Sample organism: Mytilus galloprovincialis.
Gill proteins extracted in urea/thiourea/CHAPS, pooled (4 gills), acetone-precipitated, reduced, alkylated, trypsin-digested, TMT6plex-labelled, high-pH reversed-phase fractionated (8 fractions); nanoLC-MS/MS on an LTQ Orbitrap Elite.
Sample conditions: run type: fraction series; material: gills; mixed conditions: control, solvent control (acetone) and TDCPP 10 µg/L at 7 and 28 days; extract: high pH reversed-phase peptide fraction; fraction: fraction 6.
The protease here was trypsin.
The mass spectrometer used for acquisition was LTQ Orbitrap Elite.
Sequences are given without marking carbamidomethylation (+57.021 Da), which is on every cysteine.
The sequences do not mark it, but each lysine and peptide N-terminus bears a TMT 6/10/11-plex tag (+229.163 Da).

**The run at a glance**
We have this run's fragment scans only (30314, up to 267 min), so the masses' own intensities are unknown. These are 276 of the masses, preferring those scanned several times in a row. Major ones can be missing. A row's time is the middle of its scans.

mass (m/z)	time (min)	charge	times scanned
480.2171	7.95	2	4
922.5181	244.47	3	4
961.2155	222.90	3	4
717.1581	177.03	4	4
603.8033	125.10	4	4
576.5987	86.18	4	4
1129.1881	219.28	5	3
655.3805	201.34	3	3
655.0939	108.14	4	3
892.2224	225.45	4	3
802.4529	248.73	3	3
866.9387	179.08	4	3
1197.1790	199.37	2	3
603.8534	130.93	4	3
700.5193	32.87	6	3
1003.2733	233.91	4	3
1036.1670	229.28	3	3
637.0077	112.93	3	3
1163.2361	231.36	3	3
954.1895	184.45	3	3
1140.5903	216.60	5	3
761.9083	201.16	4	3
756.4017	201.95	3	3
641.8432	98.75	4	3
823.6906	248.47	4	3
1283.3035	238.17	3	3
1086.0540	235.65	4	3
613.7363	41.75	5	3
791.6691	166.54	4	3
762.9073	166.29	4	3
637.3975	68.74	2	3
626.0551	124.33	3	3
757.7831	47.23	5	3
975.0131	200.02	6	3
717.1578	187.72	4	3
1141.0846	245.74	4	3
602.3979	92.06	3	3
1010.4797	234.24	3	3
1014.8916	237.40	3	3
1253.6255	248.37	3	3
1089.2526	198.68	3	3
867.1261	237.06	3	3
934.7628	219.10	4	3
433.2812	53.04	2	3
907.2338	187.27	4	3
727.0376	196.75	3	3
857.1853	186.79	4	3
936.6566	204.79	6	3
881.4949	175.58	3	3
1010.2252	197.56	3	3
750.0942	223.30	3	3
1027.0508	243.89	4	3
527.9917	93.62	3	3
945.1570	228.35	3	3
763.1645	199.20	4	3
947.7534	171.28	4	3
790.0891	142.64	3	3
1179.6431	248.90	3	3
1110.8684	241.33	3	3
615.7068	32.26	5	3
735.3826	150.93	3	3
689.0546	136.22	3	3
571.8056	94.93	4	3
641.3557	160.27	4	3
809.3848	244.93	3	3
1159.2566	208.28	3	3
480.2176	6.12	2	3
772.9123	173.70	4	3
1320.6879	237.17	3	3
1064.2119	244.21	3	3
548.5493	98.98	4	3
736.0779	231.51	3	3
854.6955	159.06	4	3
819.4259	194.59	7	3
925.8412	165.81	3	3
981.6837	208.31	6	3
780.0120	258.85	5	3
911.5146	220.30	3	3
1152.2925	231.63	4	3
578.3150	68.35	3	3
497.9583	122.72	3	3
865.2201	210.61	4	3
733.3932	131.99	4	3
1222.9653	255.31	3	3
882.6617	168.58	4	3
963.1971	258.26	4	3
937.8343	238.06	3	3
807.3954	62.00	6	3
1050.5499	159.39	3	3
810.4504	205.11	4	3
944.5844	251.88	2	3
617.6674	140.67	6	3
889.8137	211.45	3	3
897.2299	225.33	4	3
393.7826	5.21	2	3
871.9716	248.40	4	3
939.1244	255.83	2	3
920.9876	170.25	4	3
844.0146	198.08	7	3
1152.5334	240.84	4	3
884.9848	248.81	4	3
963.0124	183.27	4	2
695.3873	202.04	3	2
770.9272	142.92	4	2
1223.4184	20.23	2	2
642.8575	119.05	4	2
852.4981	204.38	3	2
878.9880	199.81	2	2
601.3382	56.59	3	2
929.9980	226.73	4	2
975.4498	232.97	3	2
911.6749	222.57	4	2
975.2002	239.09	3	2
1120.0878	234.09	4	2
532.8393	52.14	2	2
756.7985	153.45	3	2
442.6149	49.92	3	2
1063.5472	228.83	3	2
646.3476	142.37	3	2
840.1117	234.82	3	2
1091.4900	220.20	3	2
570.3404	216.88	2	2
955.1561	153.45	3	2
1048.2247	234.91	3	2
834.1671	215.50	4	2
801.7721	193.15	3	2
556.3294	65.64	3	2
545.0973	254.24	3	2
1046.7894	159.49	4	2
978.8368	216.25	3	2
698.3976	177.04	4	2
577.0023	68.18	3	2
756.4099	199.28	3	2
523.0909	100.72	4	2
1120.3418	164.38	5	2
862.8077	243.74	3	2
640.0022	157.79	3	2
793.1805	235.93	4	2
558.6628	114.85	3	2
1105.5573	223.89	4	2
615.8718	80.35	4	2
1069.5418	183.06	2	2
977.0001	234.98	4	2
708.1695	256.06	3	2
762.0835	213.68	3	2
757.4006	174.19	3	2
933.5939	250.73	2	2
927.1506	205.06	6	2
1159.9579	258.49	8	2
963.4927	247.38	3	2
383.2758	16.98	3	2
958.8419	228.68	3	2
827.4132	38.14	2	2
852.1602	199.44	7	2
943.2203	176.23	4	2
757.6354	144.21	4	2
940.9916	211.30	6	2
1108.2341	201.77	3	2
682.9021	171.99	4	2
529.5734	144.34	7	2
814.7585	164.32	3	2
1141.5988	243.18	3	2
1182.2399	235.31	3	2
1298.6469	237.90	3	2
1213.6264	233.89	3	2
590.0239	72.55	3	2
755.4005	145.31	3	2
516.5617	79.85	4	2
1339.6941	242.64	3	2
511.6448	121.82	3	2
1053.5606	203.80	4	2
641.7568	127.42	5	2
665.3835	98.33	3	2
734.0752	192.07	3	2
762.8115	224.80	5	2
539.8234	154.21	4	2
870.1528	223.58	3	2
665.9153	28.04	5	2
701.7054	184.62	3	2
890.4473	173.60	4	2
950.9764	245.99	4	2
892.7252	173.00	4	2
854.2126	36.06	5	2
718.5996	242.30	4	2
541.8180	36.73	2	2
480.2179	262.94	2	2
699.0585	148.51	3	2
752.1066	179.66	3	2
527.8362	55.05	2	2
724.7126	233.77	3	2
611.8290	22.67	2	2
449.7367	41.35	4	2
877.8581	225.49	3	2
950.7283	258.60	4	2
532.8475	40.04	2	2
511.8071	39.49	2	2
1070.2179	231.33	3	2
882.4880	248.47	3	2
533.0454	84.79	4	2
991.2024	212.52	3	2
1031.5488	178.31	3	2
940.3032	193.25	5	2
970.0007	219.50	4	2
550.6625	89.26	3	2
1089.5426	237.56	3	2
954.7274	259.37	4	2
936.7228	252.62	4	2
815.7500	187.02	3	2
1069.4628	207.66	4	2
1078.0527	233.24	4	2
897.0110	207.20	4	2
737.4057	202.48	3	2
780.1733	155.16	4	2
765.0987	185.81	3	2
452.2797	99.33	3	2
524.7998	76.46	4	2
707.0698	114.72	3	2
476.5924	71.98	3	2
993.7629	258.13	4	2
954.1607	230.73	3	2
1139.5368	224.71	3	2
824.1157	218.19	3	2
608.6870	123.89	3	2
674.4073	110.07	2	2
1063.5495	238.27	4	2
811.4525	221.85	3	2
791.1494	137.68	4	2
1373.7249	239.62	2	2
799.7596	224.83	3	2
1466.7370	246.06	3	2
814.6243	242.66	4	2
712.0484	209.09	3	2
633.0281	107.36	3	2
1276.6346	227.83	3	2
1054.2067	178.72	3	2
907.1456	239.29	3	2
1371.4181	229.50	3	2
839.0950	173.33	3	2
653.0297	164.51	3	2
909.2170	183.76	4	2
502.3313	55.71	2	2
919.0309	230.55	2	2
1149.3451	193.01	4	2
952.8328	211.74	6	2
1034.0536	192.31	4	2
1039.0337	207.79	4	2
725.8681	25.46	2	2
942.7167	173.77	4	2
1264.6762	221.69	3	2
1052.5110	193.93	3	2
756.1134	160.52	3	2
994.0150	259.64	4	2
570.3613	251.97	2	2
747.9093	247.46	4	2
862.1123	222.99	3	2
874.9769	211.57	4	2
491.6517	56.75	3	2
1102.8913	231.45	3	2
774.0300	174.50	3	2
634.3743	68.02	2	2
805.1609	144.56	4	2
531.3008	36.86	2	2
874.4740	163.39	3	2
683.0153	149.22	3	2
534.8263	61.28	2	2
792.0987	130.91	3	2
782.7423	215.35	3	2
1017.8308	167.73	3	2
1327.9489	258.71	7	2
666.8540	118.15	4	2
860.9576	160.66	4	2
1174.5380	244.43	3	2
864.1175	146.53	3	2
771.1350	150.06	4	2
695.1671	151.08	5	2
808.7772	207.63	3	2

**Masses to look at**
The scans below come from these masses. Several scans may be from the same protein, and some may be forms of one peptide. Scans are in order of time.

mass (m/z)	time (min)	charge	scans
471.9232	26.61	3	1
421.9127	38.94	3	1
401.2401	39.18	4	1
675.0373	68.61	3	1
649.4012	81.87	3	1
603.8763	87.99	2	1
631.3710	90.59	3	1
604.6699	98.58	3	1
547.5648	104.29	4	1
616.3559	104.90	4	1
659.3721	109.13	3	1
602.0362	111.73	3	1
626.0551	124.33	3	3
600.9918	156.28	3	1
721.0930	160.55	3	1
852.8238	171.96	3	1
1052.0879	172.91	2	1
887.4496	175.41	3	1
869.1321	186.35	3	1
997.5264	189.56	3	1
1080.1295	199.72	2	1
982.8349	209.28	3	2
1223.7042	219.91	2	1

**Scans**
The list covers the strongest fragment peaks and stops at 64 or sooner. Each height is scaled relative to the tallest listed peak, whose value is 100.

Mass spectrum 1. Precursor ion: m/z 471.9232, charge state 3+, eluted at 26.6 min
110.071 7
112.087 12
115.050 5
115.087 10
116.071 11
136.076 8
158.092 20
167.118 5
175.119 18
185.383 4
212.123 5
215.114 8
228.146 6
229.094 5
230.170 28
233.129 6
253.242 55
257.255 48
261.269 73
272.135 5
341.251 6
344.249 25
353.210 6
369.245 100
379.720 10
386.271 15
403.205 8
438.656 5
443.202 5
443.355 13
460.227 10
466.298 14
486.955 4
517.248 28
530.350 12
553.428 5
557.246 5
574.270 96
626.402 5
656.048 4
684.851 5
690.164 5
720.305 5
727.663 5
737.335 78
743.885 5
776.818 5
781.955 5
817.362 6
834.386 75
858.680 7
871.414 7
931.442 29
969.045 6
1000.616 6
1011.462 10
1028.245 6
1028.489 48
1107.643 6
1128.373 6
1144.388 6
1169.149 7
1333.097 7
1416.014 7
Marked peaks:
mz,ion
175.119,y1 +R
403.205,y5
460.227,y6 +G
517.248,y7 +G
574.270,y8 +G
737.335,y9 +Y
834.386,y10 +P
931.442,y11 +P
1028.489,y12 +P
386.271,b1 +R
158.092,y1-NH3
215.114,y2-NH3
272.135,y3-NH3
443.202,y6-NH3
557.246,y8-NH3
720.305,y9-NH3
817.362,y10-NH3
1011.462,y12-NH3
466.298,b2-NH3
115.050,int(GG)
229.094,int(GGGG)
112.087,immonium R-NH3
136.076,immonium Y
230.170,whole tag
Candidate: RPPPYGGGGGGGR (99%)
From: RNA-binding protein 4 (MGAL_10B084481, A0A8B6FIE8)

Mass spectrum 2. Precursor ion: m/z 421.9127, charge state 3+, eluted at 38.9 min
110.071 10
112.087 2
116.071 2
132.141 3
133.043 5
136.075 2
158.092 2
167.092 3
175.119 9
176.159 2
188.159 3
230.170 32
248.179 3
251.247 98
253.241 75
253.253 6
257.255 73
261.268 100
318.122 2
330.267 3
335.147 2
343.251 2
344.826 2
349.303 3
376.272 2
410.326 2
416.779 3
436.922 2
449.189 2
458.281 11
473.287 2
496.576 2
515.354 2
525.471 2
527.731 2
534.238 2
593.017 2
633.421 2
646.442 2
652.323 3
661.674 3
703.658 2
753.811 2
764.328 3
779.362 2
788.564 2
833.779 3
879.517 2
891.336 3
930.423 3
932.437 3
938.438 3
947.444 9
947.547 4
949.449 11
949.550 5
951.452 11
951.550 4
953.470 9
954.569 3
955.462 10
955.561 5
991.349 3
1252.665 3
Marked peaks: -
Candidate: unknown

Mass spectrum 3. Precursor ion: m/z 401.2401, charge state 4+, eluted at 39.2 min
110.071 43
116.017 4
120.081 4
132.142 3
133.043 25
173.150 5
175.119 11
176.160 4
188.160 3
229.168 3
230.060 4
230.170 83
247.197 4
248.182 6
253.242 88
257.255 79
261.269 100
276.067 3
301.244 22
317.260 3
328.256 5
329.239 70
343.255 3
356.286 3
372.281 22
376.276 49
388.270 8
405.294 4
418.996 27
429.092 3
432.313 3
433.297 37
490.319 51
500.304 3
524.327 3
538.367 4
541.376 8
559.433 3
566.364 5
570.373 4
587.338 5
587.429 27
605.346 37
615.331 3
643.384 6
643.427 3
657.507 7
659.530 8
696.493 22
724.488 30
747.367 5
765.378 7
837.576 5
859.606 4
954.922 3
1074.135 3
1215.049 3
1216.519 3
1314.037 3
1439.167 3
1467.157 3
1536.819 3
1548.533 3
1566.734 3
Marked peaks:
mz,ion
376.276,y1 +K
433.297,y2 +G
490.319,y3 +G
605.346,y4 +D
765.378,y5 +C
587.429,b1 +K
724.488,b2 +H
837.576,b3 +L
587.338,y4-H2O
747.367,y5-H2O
559.433,a1
696.493,a2
110.071,immonium H
133.043,immonium C(cam)
230.170,whole tag
Candidate: KHLCDGGK (99%)
From: Sulfotransferase domain-containing protein (MGAL_10B087387, A0A8B6FJM3)

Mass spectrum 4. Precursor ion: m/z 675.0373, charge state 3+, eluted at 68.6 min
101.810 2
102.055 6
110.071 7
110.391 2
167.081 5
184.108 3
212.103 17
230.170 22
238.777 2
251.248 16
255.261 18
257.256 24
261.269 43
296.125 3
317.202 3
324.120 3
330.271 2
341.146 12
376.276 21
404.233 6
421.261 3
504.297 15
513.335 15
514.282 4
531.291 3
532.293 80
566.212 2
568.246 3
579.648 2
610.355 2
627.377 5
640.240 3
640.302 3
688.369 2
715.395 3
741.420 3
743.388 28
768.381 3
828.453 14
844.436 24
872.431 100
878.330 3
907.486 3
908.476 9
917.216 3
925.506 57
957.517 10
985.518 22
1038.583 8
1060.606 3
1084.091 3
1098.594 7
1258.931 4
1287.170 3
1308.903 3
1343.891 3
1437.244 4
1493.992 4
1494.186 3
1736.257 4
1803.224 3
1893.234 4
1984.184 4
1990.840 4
Marked peaks:
mz,ion
376.276,y1 +K
513.335,y2 +H
627.377,y3 +N
741.420,y4 +N
828.453,y5 +S
925.506,y6 +P
1038.583,y7 +L
317.202,b1 +S
404.233,b2 +S
532.293,b3 +Q
743.388,b5 +PN
872.431,b6 +E
985.518,b7 +I
1098.594,b8 +L
610.355,y3-NH3
907.486,y6-H2O
908.476,y6-NH3
514.282,b3-H2O
504.297,a3
715.395,a5
844.436,a6
957.517,a7
184.108,int(PN-CO)
212.103,int(PN)
341.146,int(PNE)
102.055,immonium E
110.071,immonium H
230.170,whole tag
Candidate: SSQPNEILPSNNHK (99%)
From: SCP domain-containing protein (MGAL_10B029064, A0A8B6EJQ6)

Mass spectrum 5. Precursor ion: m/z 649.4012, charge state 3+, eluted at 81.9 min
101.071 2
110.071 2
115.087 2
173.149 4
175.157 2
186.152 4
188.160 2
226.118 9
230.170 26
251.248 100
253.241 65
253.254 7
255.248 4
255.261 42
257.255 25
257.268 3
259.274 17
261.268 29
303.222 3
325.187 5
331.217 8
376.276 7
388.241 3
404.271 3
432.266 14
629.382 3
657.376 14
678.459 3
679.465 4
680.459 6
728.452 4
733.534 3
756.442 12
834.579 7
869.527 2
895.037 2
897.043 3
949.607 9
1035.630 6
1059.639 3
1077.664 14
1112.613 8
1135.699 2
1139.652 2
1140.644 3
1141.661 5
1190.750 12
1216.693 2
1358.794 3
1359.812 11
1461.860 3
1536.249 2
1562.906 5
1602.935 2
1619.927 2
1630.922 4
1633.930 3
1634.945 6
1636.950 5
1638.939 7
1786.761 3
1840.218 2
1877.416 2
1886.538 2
Marked peaks:
mz,ion
376.276,y1 +K
733.534,y2 +K
834.579,y3 +T
949.607,y4 +D
1077.664,y5 +Q
1190.750,y6 +I
331.217,b1 +T
432.266,b2 +T
657.376,b4 +PQ
756.442,b5 +V
869.527,b6 +I
1112.613,b8 +QD
303.222,a1
404.271,a2
629.382,a4
728.452,a5
325.187,int(PQV)
101.071,immonium Q
230.170,whole tag
Candidate: TTPQVIQDTKK (99%)
From: Uncharacterized protein (MGAL_10B055727, A0A8B6DMB9)

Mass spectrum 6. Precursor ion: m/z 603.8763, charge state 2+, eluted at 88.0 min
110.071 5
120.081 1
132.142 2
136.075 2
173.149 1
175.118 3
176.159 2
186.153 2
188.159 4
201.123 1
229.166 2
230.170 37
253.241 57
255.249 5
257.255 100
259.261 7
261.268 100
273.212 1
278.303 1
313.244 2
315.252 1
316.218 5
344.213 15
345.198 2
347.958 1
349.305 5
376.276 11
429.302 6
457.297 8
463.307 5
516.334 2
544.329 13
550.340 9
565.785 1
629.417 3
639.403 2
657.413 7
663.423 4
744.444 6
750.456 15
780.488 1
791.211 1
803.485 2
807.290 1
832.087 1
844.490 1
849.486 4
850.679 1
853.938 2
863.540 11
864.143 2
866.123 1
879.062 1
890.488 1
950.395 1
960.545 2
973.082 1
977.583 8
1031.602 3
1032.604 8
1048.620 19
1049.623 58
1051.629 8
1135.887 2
Marked peaks:
mz,ion
376.276,y1 +K
463.307,y2 +S
550.340,y3 +S
663.423,y4 +L
750.456,y5 +S
863.540,y6 +L
344.213,b1 +N
457.297,b2 +L
544.329,b3 +S
657.413,b4 +L
744.444,b5 +S
639.403,b4-H2O
316.218,a1
429.302,a2
516.334,a3
629.417,a4
230.170,whole tag
Candidate: NLSLSSK (90%)
From: SCP domain-containing protein (MGAL_10B029064, A0A8B6EJQ6)

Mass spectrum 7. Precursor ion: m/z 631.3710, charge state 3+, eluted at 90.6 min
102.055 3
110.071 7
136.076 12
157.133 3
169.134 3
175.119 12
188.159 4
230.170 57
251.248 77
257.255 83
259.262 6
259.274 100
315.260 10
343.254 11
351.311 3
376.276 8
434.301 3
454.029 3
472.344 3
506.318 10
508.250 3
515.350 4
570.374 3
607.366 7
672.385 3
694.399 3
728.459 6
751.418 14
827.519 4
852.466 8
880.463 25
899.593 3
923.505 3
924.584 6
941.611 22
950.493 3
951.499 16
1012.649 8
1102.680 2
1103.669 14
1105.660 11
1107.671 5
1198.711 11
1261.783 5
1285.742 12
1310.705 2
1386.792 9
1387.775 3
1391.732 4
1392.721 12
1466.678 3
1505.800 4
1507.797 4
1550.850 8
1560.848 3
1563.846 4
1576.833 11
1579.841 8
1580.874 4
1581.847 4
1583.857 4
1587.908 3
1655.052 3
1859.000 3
Marked peaks:
mz,ion
175.119,y1 +R
941.611,y6
1012.649,y7 +A
1198.711,y9 +GE
1285.742,y10 +S
1386.792,y11 +T
343.254,b1 +L
506.318,b2 +Y
607.366,b3 +T
694.399,b4 +S
751.418,b5 +G
880.463,b6 +E
951.499,b7 +A
515.350,y2-NH3
728.459,y4-NH3
924.584,y6-NH3
315.260,a1
852.466,a6
923.505,a7
102.055,immonium E
136.076,immonium Y
230.170,whole tag
Candidate: LYTSGEAPVNVKR (99%)
From: glutamate--tRNA ligase (MGAL_10B036714, A0A8B6CIW3)

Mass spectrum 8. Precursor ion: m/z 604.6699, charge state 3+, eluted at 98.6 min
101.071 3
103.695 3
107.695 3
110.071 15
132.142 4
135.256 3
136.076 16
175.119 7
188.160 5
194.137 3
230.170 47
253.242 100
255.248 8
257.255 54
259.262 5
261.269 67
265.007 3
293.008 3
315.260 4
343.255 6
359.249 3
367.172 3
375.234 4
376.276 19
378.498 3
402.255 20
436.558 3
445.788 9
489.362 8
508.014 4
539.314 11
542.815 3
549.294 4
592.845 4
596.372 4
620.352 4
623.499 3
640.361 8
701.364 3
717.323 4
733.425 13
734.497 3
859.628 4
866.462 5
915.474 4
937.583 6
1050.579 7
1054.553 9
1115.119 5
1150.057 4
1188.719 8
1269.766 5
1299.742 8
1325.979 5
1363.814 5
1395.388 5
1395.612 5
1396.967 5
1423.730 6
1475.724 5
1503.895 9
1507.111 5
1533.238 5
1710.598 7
Marked peaks:
mz,ion
376.276,y1 +K
489.362,y2 +L
733.425,y4 +ED
402.255,b2 +TA
539.314,b3 +H
640.361,b4 +T
359.249,y1-NH3
110.071,immonium H
136.076,immonium Y
230.170,whole tag
Candidate: TAHTLYYEDLK (98%)
From: Sulfotransferase domain-containing protein (MGAL_10B087387, A0A8B6FJM3)

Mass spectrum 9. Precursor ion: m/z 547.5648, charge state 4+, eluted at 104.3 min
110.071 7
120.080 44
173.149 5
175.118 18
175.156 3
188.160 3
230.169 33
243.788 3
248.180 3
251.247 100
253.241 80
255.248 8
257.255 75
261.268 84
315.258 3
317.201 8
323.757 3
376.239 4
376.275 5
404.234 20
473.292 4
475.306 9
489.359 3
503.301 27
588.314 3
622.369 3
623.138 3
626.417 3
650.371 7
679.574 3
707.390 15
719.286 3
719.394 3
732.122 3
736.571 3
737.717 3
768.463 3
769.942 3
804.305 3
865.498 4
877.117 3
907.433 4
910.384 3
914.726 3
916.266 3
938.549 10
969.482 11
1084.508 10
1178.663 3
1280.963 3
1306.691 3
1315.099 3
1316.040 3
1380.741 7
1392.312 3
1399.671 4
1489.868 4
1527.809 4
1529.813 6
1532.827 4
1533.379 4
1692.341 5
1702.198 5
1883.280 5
Marked peaks:
mz,ion
175.118,y1 +R
317.201,b1 +S
404.234,b2 +S
503.301,b3 +V
650.371,b4 +F
707.390,b5 +G
969.482,b7 +FD
1084.508,b8 +D
376.239,a2
475.306,a3
588.314,int(DDK)
120.080,immonium F
230.169,whole tag
Candidate: SSVFGFDDKDKVR (99%)
From: Major vault protein (MGAL_10B062589, A0A8B6C847)

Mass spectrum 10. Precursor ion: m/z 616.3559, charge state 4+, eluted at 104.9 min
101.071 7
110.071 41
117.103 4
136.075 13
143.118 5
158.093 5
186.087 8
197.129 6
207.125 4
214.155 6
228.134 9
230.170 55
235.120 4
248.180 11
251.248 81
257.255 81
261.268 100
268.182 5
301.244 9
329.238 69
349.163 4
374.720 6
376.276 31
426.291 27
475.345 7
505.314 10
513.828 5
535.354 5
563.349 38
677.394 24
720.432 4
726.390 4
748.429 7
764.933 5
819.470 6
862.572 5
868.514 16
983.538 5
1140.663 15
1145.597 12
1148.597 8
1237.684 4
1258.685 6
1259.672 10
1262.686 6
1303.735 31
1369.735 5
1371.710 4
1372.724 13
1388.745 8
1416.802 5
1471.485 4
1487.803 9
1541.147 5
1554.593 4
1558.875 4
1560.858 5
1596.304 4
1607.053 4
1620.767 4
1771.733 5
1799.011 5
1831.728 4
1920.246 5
Marked peaks:
mz,ion
376.276,y1 +K
505.314,y2 +E
862.572,y3 +K
1140.663,y5 +DY
1303.735,y6 +Y
1416.802,y7 +I
329.238,b1 +V
426.291,b2 +P
563.349,b3 +H
677.394,b4 +N
748.429,b5 +A
374.720,b5++
819.470,b6 +A
301.244,a1
535.354,a3
720.432,a5
349.163,int(PHN)
101.071,immonium Q
110.071,immonium H
136.075,immonium Y
230.170,whole tag
Candidate: VPHNAAVQIYDYKEK (99%)
From: Major vault protein (MGAL_10B062589, A0A8B6C847)

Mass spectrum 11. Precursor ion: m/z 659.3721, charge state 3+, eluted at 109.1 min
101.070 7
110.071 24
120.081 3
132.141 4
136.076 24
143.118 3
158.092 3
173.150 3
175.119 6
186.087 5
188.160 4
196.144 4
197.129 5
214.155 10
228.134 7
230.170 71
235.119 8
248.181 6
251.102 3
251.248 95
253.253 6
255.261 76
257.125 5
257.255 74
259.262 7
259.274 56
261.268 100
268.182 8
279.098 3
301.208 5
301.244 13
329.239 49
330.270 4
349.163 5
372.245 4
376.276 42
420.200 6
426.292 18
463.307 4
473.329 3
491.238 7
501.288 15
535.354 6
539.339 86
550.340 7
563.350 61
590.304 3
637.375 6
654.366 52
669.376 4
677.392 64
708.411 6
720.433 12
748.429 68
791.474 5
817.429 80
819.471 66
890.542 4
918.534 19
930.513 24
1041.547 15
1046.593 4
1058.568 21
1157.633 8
Against scan 10, this peptide measures about 486.30 Da lighter. Shared peaks include scan 10's b1, b2, b3, b4, b5, b6 and y1. Moved by the same mass: that scan's y5 to 654.366 (y3 here), y6 to 817.429 (y4 here), y7 to 930.513 (y5 here).
Marked peaks:
mz,ion
376.276,y1 +K
539.339,y2 +Y
654.366,y3 +D
817.429,y4 +Y
930.513,y5 +I
1058.568,y6 +Q
1157.633,y7 +V
329.239,b1 +V
426.292,b2 +P
563.350,b3 +H
677.392,b4 +N
748.429,b5 +A
819.471,b6 +A
918.534,b7 +V
1046.593,b8 +Q
1041.547,y6-NH3
301.244,a1
535.354,a3
720.433,a5
791.474,a6
890.542,a7
158.092,int(NA-CO)
186.087,int(NA)
228.134,int(VQ)
235.119,int(PH)
251.102,int(YD-CO)
257.125,int(NAA)
279.098,int(YD)
349.163,int(PHN)
420.200,int(PHNA)
491.238,int(PHNAA)
590.304,int(PHNAAV)
101.070,immonium Q
110.071,immonium H
136.076,immonium Y
230.170,whole tag
Candidate: VPHNAAVQIYDYK (99%)
From: Major vault protein (MGAL_10B062589, A0A8B6C847)

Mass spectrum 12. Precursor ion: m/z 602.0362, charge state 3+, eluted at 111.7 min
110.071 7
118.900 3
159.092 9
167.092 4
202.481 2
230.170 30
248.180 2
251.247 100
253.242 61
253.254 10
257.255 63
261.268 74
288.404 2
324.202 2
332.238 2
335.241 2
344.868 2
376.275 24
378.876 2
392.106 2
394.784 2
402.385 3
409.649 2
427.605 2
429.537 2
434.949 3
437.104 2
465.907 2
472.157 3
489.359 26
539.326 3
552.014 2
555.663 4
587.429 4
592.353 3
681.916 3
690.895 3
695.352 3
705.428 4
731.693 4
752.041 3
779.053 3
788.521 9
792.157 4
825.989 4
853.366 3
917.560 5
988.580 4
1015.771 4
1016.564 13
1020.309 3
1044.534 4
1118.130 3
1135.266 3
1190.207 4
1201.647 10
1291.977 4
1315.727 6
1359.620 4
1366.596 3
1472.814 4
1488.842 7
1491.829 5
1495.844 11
Marked peaks:
mz,ion
376.275,y1 +K
489.359,y2 +I
788.521,y4 +WL
917.560,y5 +E
587.429,b1 +K
1016.564,b5
1315.727,b7 +WL
988.580,a5
159.092,immonium W
230.170,whole tag
Candidate: KNGEEWLIK (98%)
From: Major vault protein (MGAL_10B062589, A0A8B6C847)

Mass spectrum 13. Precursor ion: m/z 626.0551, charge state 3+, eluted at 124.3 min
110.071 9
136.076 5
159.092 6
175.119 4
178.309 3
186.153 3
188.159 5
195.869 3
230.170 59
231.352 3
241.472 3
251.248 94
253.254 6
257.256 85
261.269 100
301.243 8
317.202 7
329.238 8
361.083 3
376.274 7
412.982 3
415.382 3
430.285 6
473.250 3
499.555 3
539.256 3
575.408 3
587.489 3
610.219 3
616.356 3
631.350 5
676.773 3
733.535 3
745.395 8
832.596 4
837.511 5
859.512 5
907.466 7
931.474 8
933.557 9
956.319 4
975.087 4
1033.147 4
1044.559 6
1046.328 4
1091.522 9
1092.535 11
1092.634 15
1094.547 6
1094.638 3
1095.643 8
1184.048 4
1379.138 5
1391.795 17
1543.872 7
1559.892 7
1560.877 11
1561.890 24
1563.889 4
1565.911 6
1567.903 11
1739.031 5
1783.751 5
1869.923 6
Marked peaks:
mz,ion
376.274,y1 +K
733.535,y2 +K
832.596,y3 +V
329.238,b1 +V
430.285,b2 +T
616.356,b4 +GE
745.395,b5 +E
931.474,b6 +W
1044.559,b7 +L
301.243,a1
159.092,immonium W
230.170,whole tag
Candidate: VTGEEWLVKK (90%)
From: Major vault protein (MGAL_10B062589, A0A8B6C847)

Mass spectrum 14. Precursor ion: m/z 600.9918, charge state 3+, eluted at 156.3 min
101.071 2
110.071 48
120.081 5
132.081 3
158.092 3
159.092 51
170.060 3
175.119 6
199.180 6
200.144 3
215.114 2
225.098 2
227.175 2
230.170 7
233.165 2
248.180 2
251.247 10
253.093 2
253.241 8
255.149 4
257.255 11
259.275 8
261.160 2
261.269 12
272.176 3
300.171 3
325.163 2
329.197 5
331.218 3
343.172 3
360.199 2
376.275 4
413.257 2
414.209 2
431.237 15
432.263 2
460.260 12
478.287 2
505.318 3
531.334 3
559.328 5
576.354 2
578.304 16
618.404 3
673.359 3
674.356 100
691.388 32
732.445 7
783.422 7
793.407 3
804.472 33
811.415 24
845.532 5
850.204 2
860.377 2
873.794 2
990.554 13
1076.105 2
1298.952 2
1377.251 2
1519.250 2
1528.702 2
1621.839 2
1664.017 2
Marked peaks:
mz,ion
175.119,y1 +R
360.199,y3 +QG
431.237,y4 +A
578.304,y5 +F
691.388,y6 +L
804.472,y7 +L
990.554,y8 +W
331.218,b1 +T
460.260,b2 +E
559.328,b3 +V
674.356,b4 +D
811.415,b5 +H
158.092,y1-NH3
215.114,y2-NH3
343.172,y3-NH3
414.209,y4-NH3
793.407,b5-H2O
432.263,a2
531.334,a3
783.422,a5
199.180,int(LL-CO)
225.098,int(DH-CO)
227.175,int(LL)
233.165,int(LF-CO)
253.093,int(DH)
261.160,int(LF)
272.176,int(WL-CO)
300.171,int(WL)
413.257,int(WLL)
101.071,immonium Q
110.071,immonium H
120.081,immonium F
159.092,immonium W
230.170,whole tag
Candidate: TEVDHWLLFAQGR (99%)
From: glutamate--tRNA ligase (MGAL_10B036714, A0A8B6CIW3)

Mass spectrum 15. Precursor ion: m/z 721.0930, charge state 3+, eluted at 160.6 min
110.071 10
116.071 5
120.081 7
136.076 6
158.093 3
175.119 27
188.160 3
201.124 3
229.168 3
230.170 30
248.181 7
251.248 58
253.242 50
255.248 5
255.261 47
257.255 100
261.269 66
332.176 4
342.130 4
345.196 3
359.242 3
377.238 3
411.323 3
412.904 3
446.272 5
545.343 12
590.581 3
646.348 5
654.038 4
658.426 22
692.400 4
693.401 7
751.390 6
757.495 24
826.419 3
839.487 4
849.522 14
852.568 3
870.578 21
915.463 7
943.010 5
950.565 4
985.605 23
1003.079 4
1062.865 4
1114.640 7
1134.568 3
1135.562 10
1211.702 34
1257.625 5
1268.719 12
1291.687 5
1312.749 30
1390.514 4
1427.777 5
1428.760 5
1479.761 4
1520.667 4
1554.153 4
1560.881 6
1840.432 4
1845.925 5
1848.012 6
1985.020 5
Marked peaks:
mz,ion
175.119,y1 +R
359.242,y3 +AL
446.272,y4 +S
545.343,y5 +V
658.426,y6 +I
757.495,y7 +V
870.578,y8 +I
985.605,y9 +D
1114.640,y10 +E
1211.702,y11 +P
1312.749,y12 +T
1427.777,y13 +D
377.238,b1 +F
849.522,b3 +KD
950.565,b4 +T
1291.687,b7 +PED
646.348,b7++
158.093,y1-NH3
852.568,y8-H2O
342.130,int(PED)
120.081,immonium F
230.170,whole tag
Candidate: FKDTPEDIVIVSALR (99%)
From: Acetyl-CoA acyltransferase 1 (MGAL_10B056390, A0A8B6GH19)

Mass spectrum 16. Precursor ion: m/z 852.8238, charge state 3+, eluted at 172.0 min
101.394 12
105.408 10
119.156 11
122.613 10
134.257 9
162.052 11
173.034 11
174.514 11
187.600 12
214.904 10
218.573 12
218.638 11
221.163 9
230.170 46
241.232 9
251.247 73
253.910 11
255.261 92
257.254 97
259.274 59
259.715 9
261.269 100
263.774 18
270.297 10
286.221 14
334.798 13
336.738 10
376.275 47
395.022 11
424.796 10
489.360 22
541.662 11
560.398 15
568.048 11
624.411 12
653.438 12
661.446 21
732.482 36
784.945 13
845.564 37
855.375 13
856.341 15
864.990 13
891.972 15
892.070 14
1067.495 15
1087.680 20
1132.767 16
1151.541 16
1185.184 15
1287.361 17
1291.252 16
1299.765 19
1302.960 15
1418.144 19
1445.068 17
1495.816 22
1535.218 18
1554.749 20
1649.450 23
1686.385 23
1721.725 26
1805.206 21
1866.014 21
Marked peaks:
mz,ion
376.275,y1 +K
489.360,y2 +L
560.398,y3 +A
661.446,y4 +T
732.482,y5 +A
845.564,y6 +L
1087.680,y8 +EL
1299.765,y10 +PD
230.170,whole tag
Candidate: GSFKDTYPDELLATALK (95%)
From: Acetyl-CoA acyltransferase 1 (MGAL_10B056390, A0A8B6GH19)

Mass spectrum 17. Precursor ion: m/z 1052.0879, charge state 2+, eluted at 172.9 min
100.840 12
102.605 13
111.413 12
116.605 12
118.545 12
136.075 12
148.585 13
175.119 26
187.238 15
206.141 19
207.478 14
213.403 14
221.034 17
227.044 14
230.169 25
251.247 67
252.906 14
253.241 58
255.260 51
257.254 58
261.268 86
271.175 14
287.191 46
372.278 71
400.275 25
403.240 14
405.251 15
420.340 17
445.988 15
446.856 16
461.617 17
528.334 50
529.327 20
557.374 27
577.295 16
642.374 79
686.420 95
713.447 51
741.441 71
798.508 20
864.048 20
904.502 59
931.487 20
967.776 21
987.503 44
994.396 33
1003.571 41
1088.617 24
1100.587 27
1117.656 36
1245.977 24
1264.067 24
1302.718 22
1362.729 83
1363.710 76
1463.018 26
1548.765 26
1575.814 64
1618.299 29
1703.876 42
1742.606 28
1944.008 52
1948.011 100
Marked peaks:
mz,ion
175.119,y1 +R
557.374,y5
686.420,y6 +E
987.503,y9 +GED
1100.587,y10 +L
1362.729,y12 +YV
1575.814,y14 +NV
1703.876,y15 +Q
287.191,b1 +G
400.275,b2 +I
528.334,b3 +Q
642.374,b4 +N
741.441,b5 +V
904.502,b6 +Y
1003.571,b7 +V
1302.718,b10 +LGE
271.175,y2-NH3
372.278,a2
713.447,a5
136.075,immonium Y
230.169,whole tag
Candidate: GIQNVYVLGEDEGVILR (99%)
From: Major vault protein (MGAL_10B062589, A0A8B6C847)

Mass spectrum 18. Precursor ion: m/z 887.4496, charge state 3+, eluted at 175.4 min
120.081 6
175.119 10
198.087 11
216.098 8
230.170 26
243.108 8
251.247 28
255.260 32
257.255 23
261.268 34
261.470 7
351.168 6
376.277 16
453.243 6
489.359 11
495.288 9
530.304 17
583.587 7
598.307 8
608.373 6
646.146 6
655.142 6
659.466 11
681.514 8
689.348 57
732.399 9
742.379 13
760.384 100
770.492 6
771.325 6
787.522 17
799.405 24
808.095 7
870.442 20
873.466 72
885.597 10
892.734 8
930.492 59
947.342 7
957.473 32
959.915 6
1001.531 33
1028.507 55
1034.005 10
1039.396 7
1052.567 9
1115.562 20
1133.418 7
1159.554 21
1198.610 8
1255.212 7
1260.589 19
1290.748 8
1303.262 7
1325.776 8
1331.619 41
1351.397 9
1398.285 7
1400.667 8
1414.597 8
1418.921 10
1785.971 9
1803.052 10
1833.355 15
Marked peaks:
mz,ion
175.119,y1 +R
530.304,y4 +QQV
742.379,y6 +PD
799.405,y7 +G
870.442,y8 +A
957.473,y9 +S
1028.507,y10 +A
1159.554,y11 +M
1260.589,y12 +T
1331.619,y13 +A
689.348,b4
760.384,b5 +A
873.466,b6 +I
930.492,b7 +G
1001.531,b8 +A
1115.562,b9 +N
1198.610,b10-H2O
198.087,int(NT-H2O)
216.098,int(NT)
243.108,int(GAN)
230.170,whole tag
Candidate: NMVDAIGANTLATMASAGPDQQVR (99%)
From: Major vault protein (MGAL_10B062589, A0A8B6C847)

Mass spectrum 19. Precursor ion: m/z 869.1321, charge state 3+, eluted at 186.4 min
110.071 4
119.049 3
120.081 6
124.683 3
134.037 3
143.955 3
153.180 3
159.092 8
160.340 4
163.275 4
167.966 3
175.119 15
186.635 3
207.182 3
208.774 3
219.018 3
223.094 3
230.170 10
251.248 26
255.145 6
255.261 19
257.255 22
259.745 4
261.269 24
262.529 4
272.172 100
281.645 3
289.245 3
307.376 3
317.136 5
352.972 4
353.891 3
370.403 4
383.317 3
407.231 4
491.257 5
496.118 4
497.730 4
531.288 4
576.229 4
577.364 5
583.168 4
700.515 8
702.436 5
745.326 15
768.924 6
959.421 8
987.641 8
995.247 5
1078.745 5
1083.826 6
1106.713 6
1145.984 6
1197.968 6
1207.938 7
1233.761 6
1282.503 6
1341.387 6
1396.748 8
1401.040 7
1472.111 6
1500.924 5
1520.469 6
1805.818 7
Marked peaks:
mz,ion
175.119,y1 +R
272.172,y2 +P
745.326,y6
959.421,y8 +VD
700.515,b2 +KL
987.641,b4 +TW
255.145,y2-NH3
120.081,immonium F
159.092,immonium W
230.170,whole tag
Candidate: KLTWFVNEGIVDGWDDPR (90%)
From: glutamate--tRNA ligase (MGAL_10B036714, A0A8B6CIW3)

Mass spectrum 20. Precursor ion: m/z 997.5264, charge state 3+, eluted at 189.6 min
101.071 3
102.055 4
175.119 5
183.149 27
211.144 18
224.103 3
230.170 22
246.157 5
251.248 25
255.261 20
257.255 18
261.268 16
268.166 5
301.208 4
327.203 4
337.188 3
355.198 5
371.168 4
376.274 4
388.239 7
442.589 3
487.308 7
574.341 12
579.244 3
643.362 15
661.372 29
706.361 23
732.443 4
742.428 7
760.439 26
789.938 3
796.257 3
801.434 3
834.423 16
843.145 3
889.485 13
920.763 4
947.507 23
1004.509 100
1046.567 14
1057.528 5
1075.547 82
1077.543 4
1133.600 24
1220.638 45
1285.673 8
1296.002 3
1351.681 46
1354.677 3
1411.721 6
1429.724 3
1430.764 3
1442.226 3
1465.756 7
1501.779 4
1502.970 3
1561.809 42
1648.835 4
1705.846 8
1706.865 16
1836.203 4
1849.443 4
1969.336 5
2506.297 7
Marked peaks:
mz,ion
175.119,y1 +R
246.157,y2 +A
706.361,y6
834.423,y7 +Q
947.507,y8 +L
1046.567,y9 +V
1133.600,y10 +S
1220.638,y11 +S
1351.681,y12 +M
1561.809,y14 +PI
1648.835,y15 +S
1705.846,y16 +G
301.208,b1 +A
388.239,b2 +S
487.308,b3 +V
574.341,b4 +S
661.372,b5 +S
760.439,b6 +V
889.485,b7 +E
1004.509,b8 +D
1075.547,b9 +A
1285.673,b11 +PI
1429.724,b13 +GS
643.362,b5-H2O
742.428,b6-H2O
1057.528,b9-H2O
1411.721,b13-H2O
732.443,a6
183.149,int(PI-CO)
211.144,int(PI)
268.166,int(PIG)
355.198,int(PIGS)
101.071,immonium Q
102.055,immonium E
230.170,whole tag
Candidate: ASVSSVEDAPIGSPIMSSVLQGQFQAR (90%)
From: Uncharacterized protein (MGAL_10B055727, A0A8B6DMB9)

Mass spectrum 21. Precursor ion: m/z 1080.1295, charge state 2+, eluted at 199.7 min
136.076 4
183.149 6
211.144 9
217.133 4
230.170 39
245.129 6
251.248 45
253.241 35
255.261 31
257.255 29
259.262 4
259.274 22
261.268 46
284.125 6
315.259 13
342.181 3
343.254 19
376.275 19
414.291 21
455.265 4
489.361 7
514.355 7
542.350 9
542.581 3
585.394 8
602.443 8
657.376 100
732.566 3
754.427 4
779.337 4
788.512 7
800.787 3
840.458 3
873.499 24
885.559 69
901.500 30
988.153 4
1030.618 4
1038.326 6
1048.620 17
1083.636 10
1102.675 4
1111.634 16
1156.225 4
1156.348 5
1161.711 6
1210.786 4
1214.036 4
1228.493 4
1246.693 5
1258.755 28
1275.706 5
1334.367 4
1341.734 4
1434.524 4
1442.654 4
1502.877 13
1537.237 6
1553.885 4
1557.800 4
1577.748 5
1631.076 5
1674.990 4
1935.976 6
Marked peaks:
mz,ion
376.275,y1 +K
489.361,y2 +L
602.443,y3 +I
788.512,y5 +GE
885.559,y6 +P
1048.620,y7 +Y
1161.711,y8 +L
1258.755,y9 +P
1502.877,y11 +PF
343.254,b1 +L
414.291,b2 +A
542.350,b3 +Q
657.376,b4 +D
754.427,b5 +P
901.500,b6 +F
1111.634,b8 +PL
1557.800,b12
1030.618,y7-H2O
315.259,a1
514.355,a3
873.499,a6
1083.636,a8
183.149,int(PL-CO)
211.144,int(PL)
217.133,int(PF-CO)
245.129,int(PF)
284.125,int(PGE)
342.181,int(PFP)
455.265,int(PFPL)
136.076,immonium Y
230.170,whole tag
Candidate: LAQDPFPLYPGEILK (99%)
From: Major vault protein (MGAL_10B062589, A0A8B6C847)

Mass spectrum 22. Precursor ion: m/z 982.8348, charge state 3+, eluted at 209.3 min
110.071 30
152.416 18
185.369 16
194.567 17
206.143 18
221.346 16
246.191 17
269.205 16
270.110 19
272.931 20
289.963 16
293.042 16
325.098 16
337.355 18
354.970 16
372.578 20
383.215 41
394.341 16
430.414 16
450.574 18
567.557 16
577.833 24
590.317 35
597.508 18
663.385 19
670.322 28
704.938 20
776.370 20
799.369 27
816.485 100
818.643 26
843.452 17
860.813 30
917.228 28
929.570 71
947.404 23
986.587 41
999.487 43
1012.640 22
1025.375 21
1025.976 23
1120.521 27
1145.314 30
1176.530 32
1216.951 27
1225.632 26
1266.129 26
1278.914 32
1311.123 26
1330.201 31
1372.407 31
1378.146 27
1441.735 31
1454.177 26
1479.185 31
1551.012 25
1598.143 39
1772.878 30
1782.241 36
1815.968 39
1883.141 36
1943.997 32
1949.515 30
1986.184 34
Marked peaks:
mz,ion
383.215,y3 +HAR
670.322,y6 +TAD
799.369,y7 +E
999.487,y9 +TV
1441.735,y13
590.317,b3 +SLC
816.485,b5 +LL
929.570,b6 +L
986.587,b7 +G
270.110,int(GPD)
110.071,immonium H
Candidate: SLCLLLGPDFCTDIITVETADHAR (90%)
From: Major vault protein (MGAL_10B062589, A0A8B6C847)

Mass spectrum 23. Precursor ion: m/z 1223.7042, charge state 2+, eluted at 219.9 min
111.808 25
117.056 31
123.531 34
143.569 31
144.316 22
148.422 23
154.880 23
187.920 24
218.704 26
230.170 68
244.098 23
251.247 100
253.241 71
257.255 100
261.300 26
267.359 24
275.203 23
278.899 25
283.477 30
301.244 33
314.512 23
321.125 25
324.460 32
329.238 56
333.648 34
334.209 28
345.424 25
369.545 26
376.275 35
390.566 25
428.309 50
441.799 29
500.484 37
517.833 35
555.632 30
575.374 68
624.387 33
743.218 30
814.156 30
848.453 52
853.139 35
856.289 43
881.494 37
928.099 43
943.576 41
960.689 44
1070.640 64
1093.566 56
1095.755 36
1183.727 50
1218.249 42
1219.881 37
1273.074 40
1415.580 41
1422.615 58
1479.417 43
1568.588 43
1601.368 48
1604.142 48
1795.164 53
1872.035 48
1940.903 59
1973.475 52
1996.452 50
Marked peaks:
mz,ion
376.275,y1 +K
624.387,y3 +FT
881.494,y5 +EQ
1093.566,y7 +PD
1872.035,y15
329.238,b1 +V
428.309,b2 +V
575.374,b3 +F
1070.640,b8
1183.727,b9 +L
301.244,a1
230.170,whole tag
Candidate: VVFGPELVLLGPDEQFTK (98%)
From: a variant or close relative of Major vault protein (MGAL_10B062589, A0A8B6C847)

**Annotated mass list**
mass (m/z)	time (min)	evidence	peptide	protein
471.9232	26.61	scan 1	RPPPYGGGGGGGR	RNA-binding protein 4 (A0A8B6FIE8)
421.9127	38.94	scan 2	not assigned	-
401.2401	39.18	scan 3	KHLCDGGK	Sulfotransferase domain-containing protein (A0A8B6FJM3)
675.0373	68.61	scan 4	SSQPNEILPSNNHK	SCP domain-containing protein (A0A8B6EJQ6)
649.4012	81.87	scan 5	TTPQVIQDTKK	Uncharacterized protein (A0A8B6DMB9)
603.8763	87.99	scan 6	NLSLSSK	SCP domain-containing protein (A0A8B6EJQ6)
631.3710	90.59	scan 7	LYTSGEAPVNVKR	glutamate--tRNA ligase (A0A8B6CIW3)
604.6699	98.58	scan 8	TAHTLYYEDLK	Sulfotransferase domain-containing protein (A0A8B6FJM3)
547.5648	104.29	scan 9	SSVFGFDDKDKVR	Major vault protein (A0A8B6C847)
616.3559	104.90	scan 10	VPHNAAVQIYDYKEK	Major vault protein (A0A8B6C847)
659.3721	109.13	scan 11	VPHNAAVQIYDYK	Major vault protein (A0A8B6C847)
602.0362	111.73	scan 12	KNGEEWLIK	Major vault protein (A0A8B6C847)
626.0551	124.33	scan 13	VTGEEWLVKK	Major vault protein (A0A8B6C847)
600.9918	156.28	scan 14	TEVDHWLLFAQGR	glutamate--tRNA ligase (A0A8B6CIW3)
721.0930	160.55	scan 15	FKDTPEDIVIVSALR	Acetyl-CoA acyltransferase 1 (A0A8B6GH19)
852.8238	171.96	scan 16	GSFKDTYPDELLATALK	Acetyl-CoA acyltransferase 1 (A0A8B6GH19)
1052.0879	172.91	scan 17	GIQNVYVLGEDEGVILR	Major vault protein (A0A8B6C847)
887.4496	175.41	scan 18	NMVDAIGANTLATMASAGPDQQVR	Major vault protein (A0A8B6C847)
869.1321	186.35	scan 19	KLTWFVNEGIVDGWDDPR	glutamate--tRNA ligase (A0A8B6CIW3)
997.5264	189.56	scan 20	ASVSSVEDAPIGSPIMSSVLQGQFQAR	Uncharacterized protein (A0A8B6DMB9)
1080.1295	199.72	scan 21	LAQDPFPLYPGEILK	Major vault protein (A0A8B6C847)
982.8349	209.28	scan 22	SLCLLLGPDFCTDIITVETADHAR	Major vault protein (A0A8B6C847)
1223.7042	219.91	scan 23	VVFGPELVLLGPDEQFTK	a variant or close relative of Major vault protein (A0A8B6C847)

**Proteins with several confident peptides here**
- Scans 3 and 8: 2 peptides of Sulfotransferase domain-containing protein (MGAL_10B087387, A0A8B6FJM3). These scans cover residues 117-124 and 195-205 of its 298 residues.
- Scans 4 and 6: 2 peptides of SCP domain-containing protein (MGAL_10B029064, A0A8B6EJQ6). These scans cover residues 81-101 of its 270 residues.
- Scans 5 and 20: 2 peptides of Uncharacterized protein (MGAL_10B055727, A0A8B6DMB9). These scans cover residues 63-100 of its 108 residues.
- Scans 7, 14 and 19: 3 peptides of glutamate--tRNA ligase (MGAL_10B036714, A0A8B6CIW3). These scans cover residues 61-73, 122-134 and 428-445 of its 975 residues.
- Scans 9, 10, 11, 12, 13, 17, 18, 21, 22 and 23: 10 peptides of Major vault protein (MGAL_10B062589, A0A8B6C847) or of its close relatives.
- Scans 15 and 16: 2 peptides of Acetyl-CoA acyltransferase 1 (MGAL_10B056390, A0A8B6GH19). These scans cover residues 99-113 and 122-138 of its 491 residues.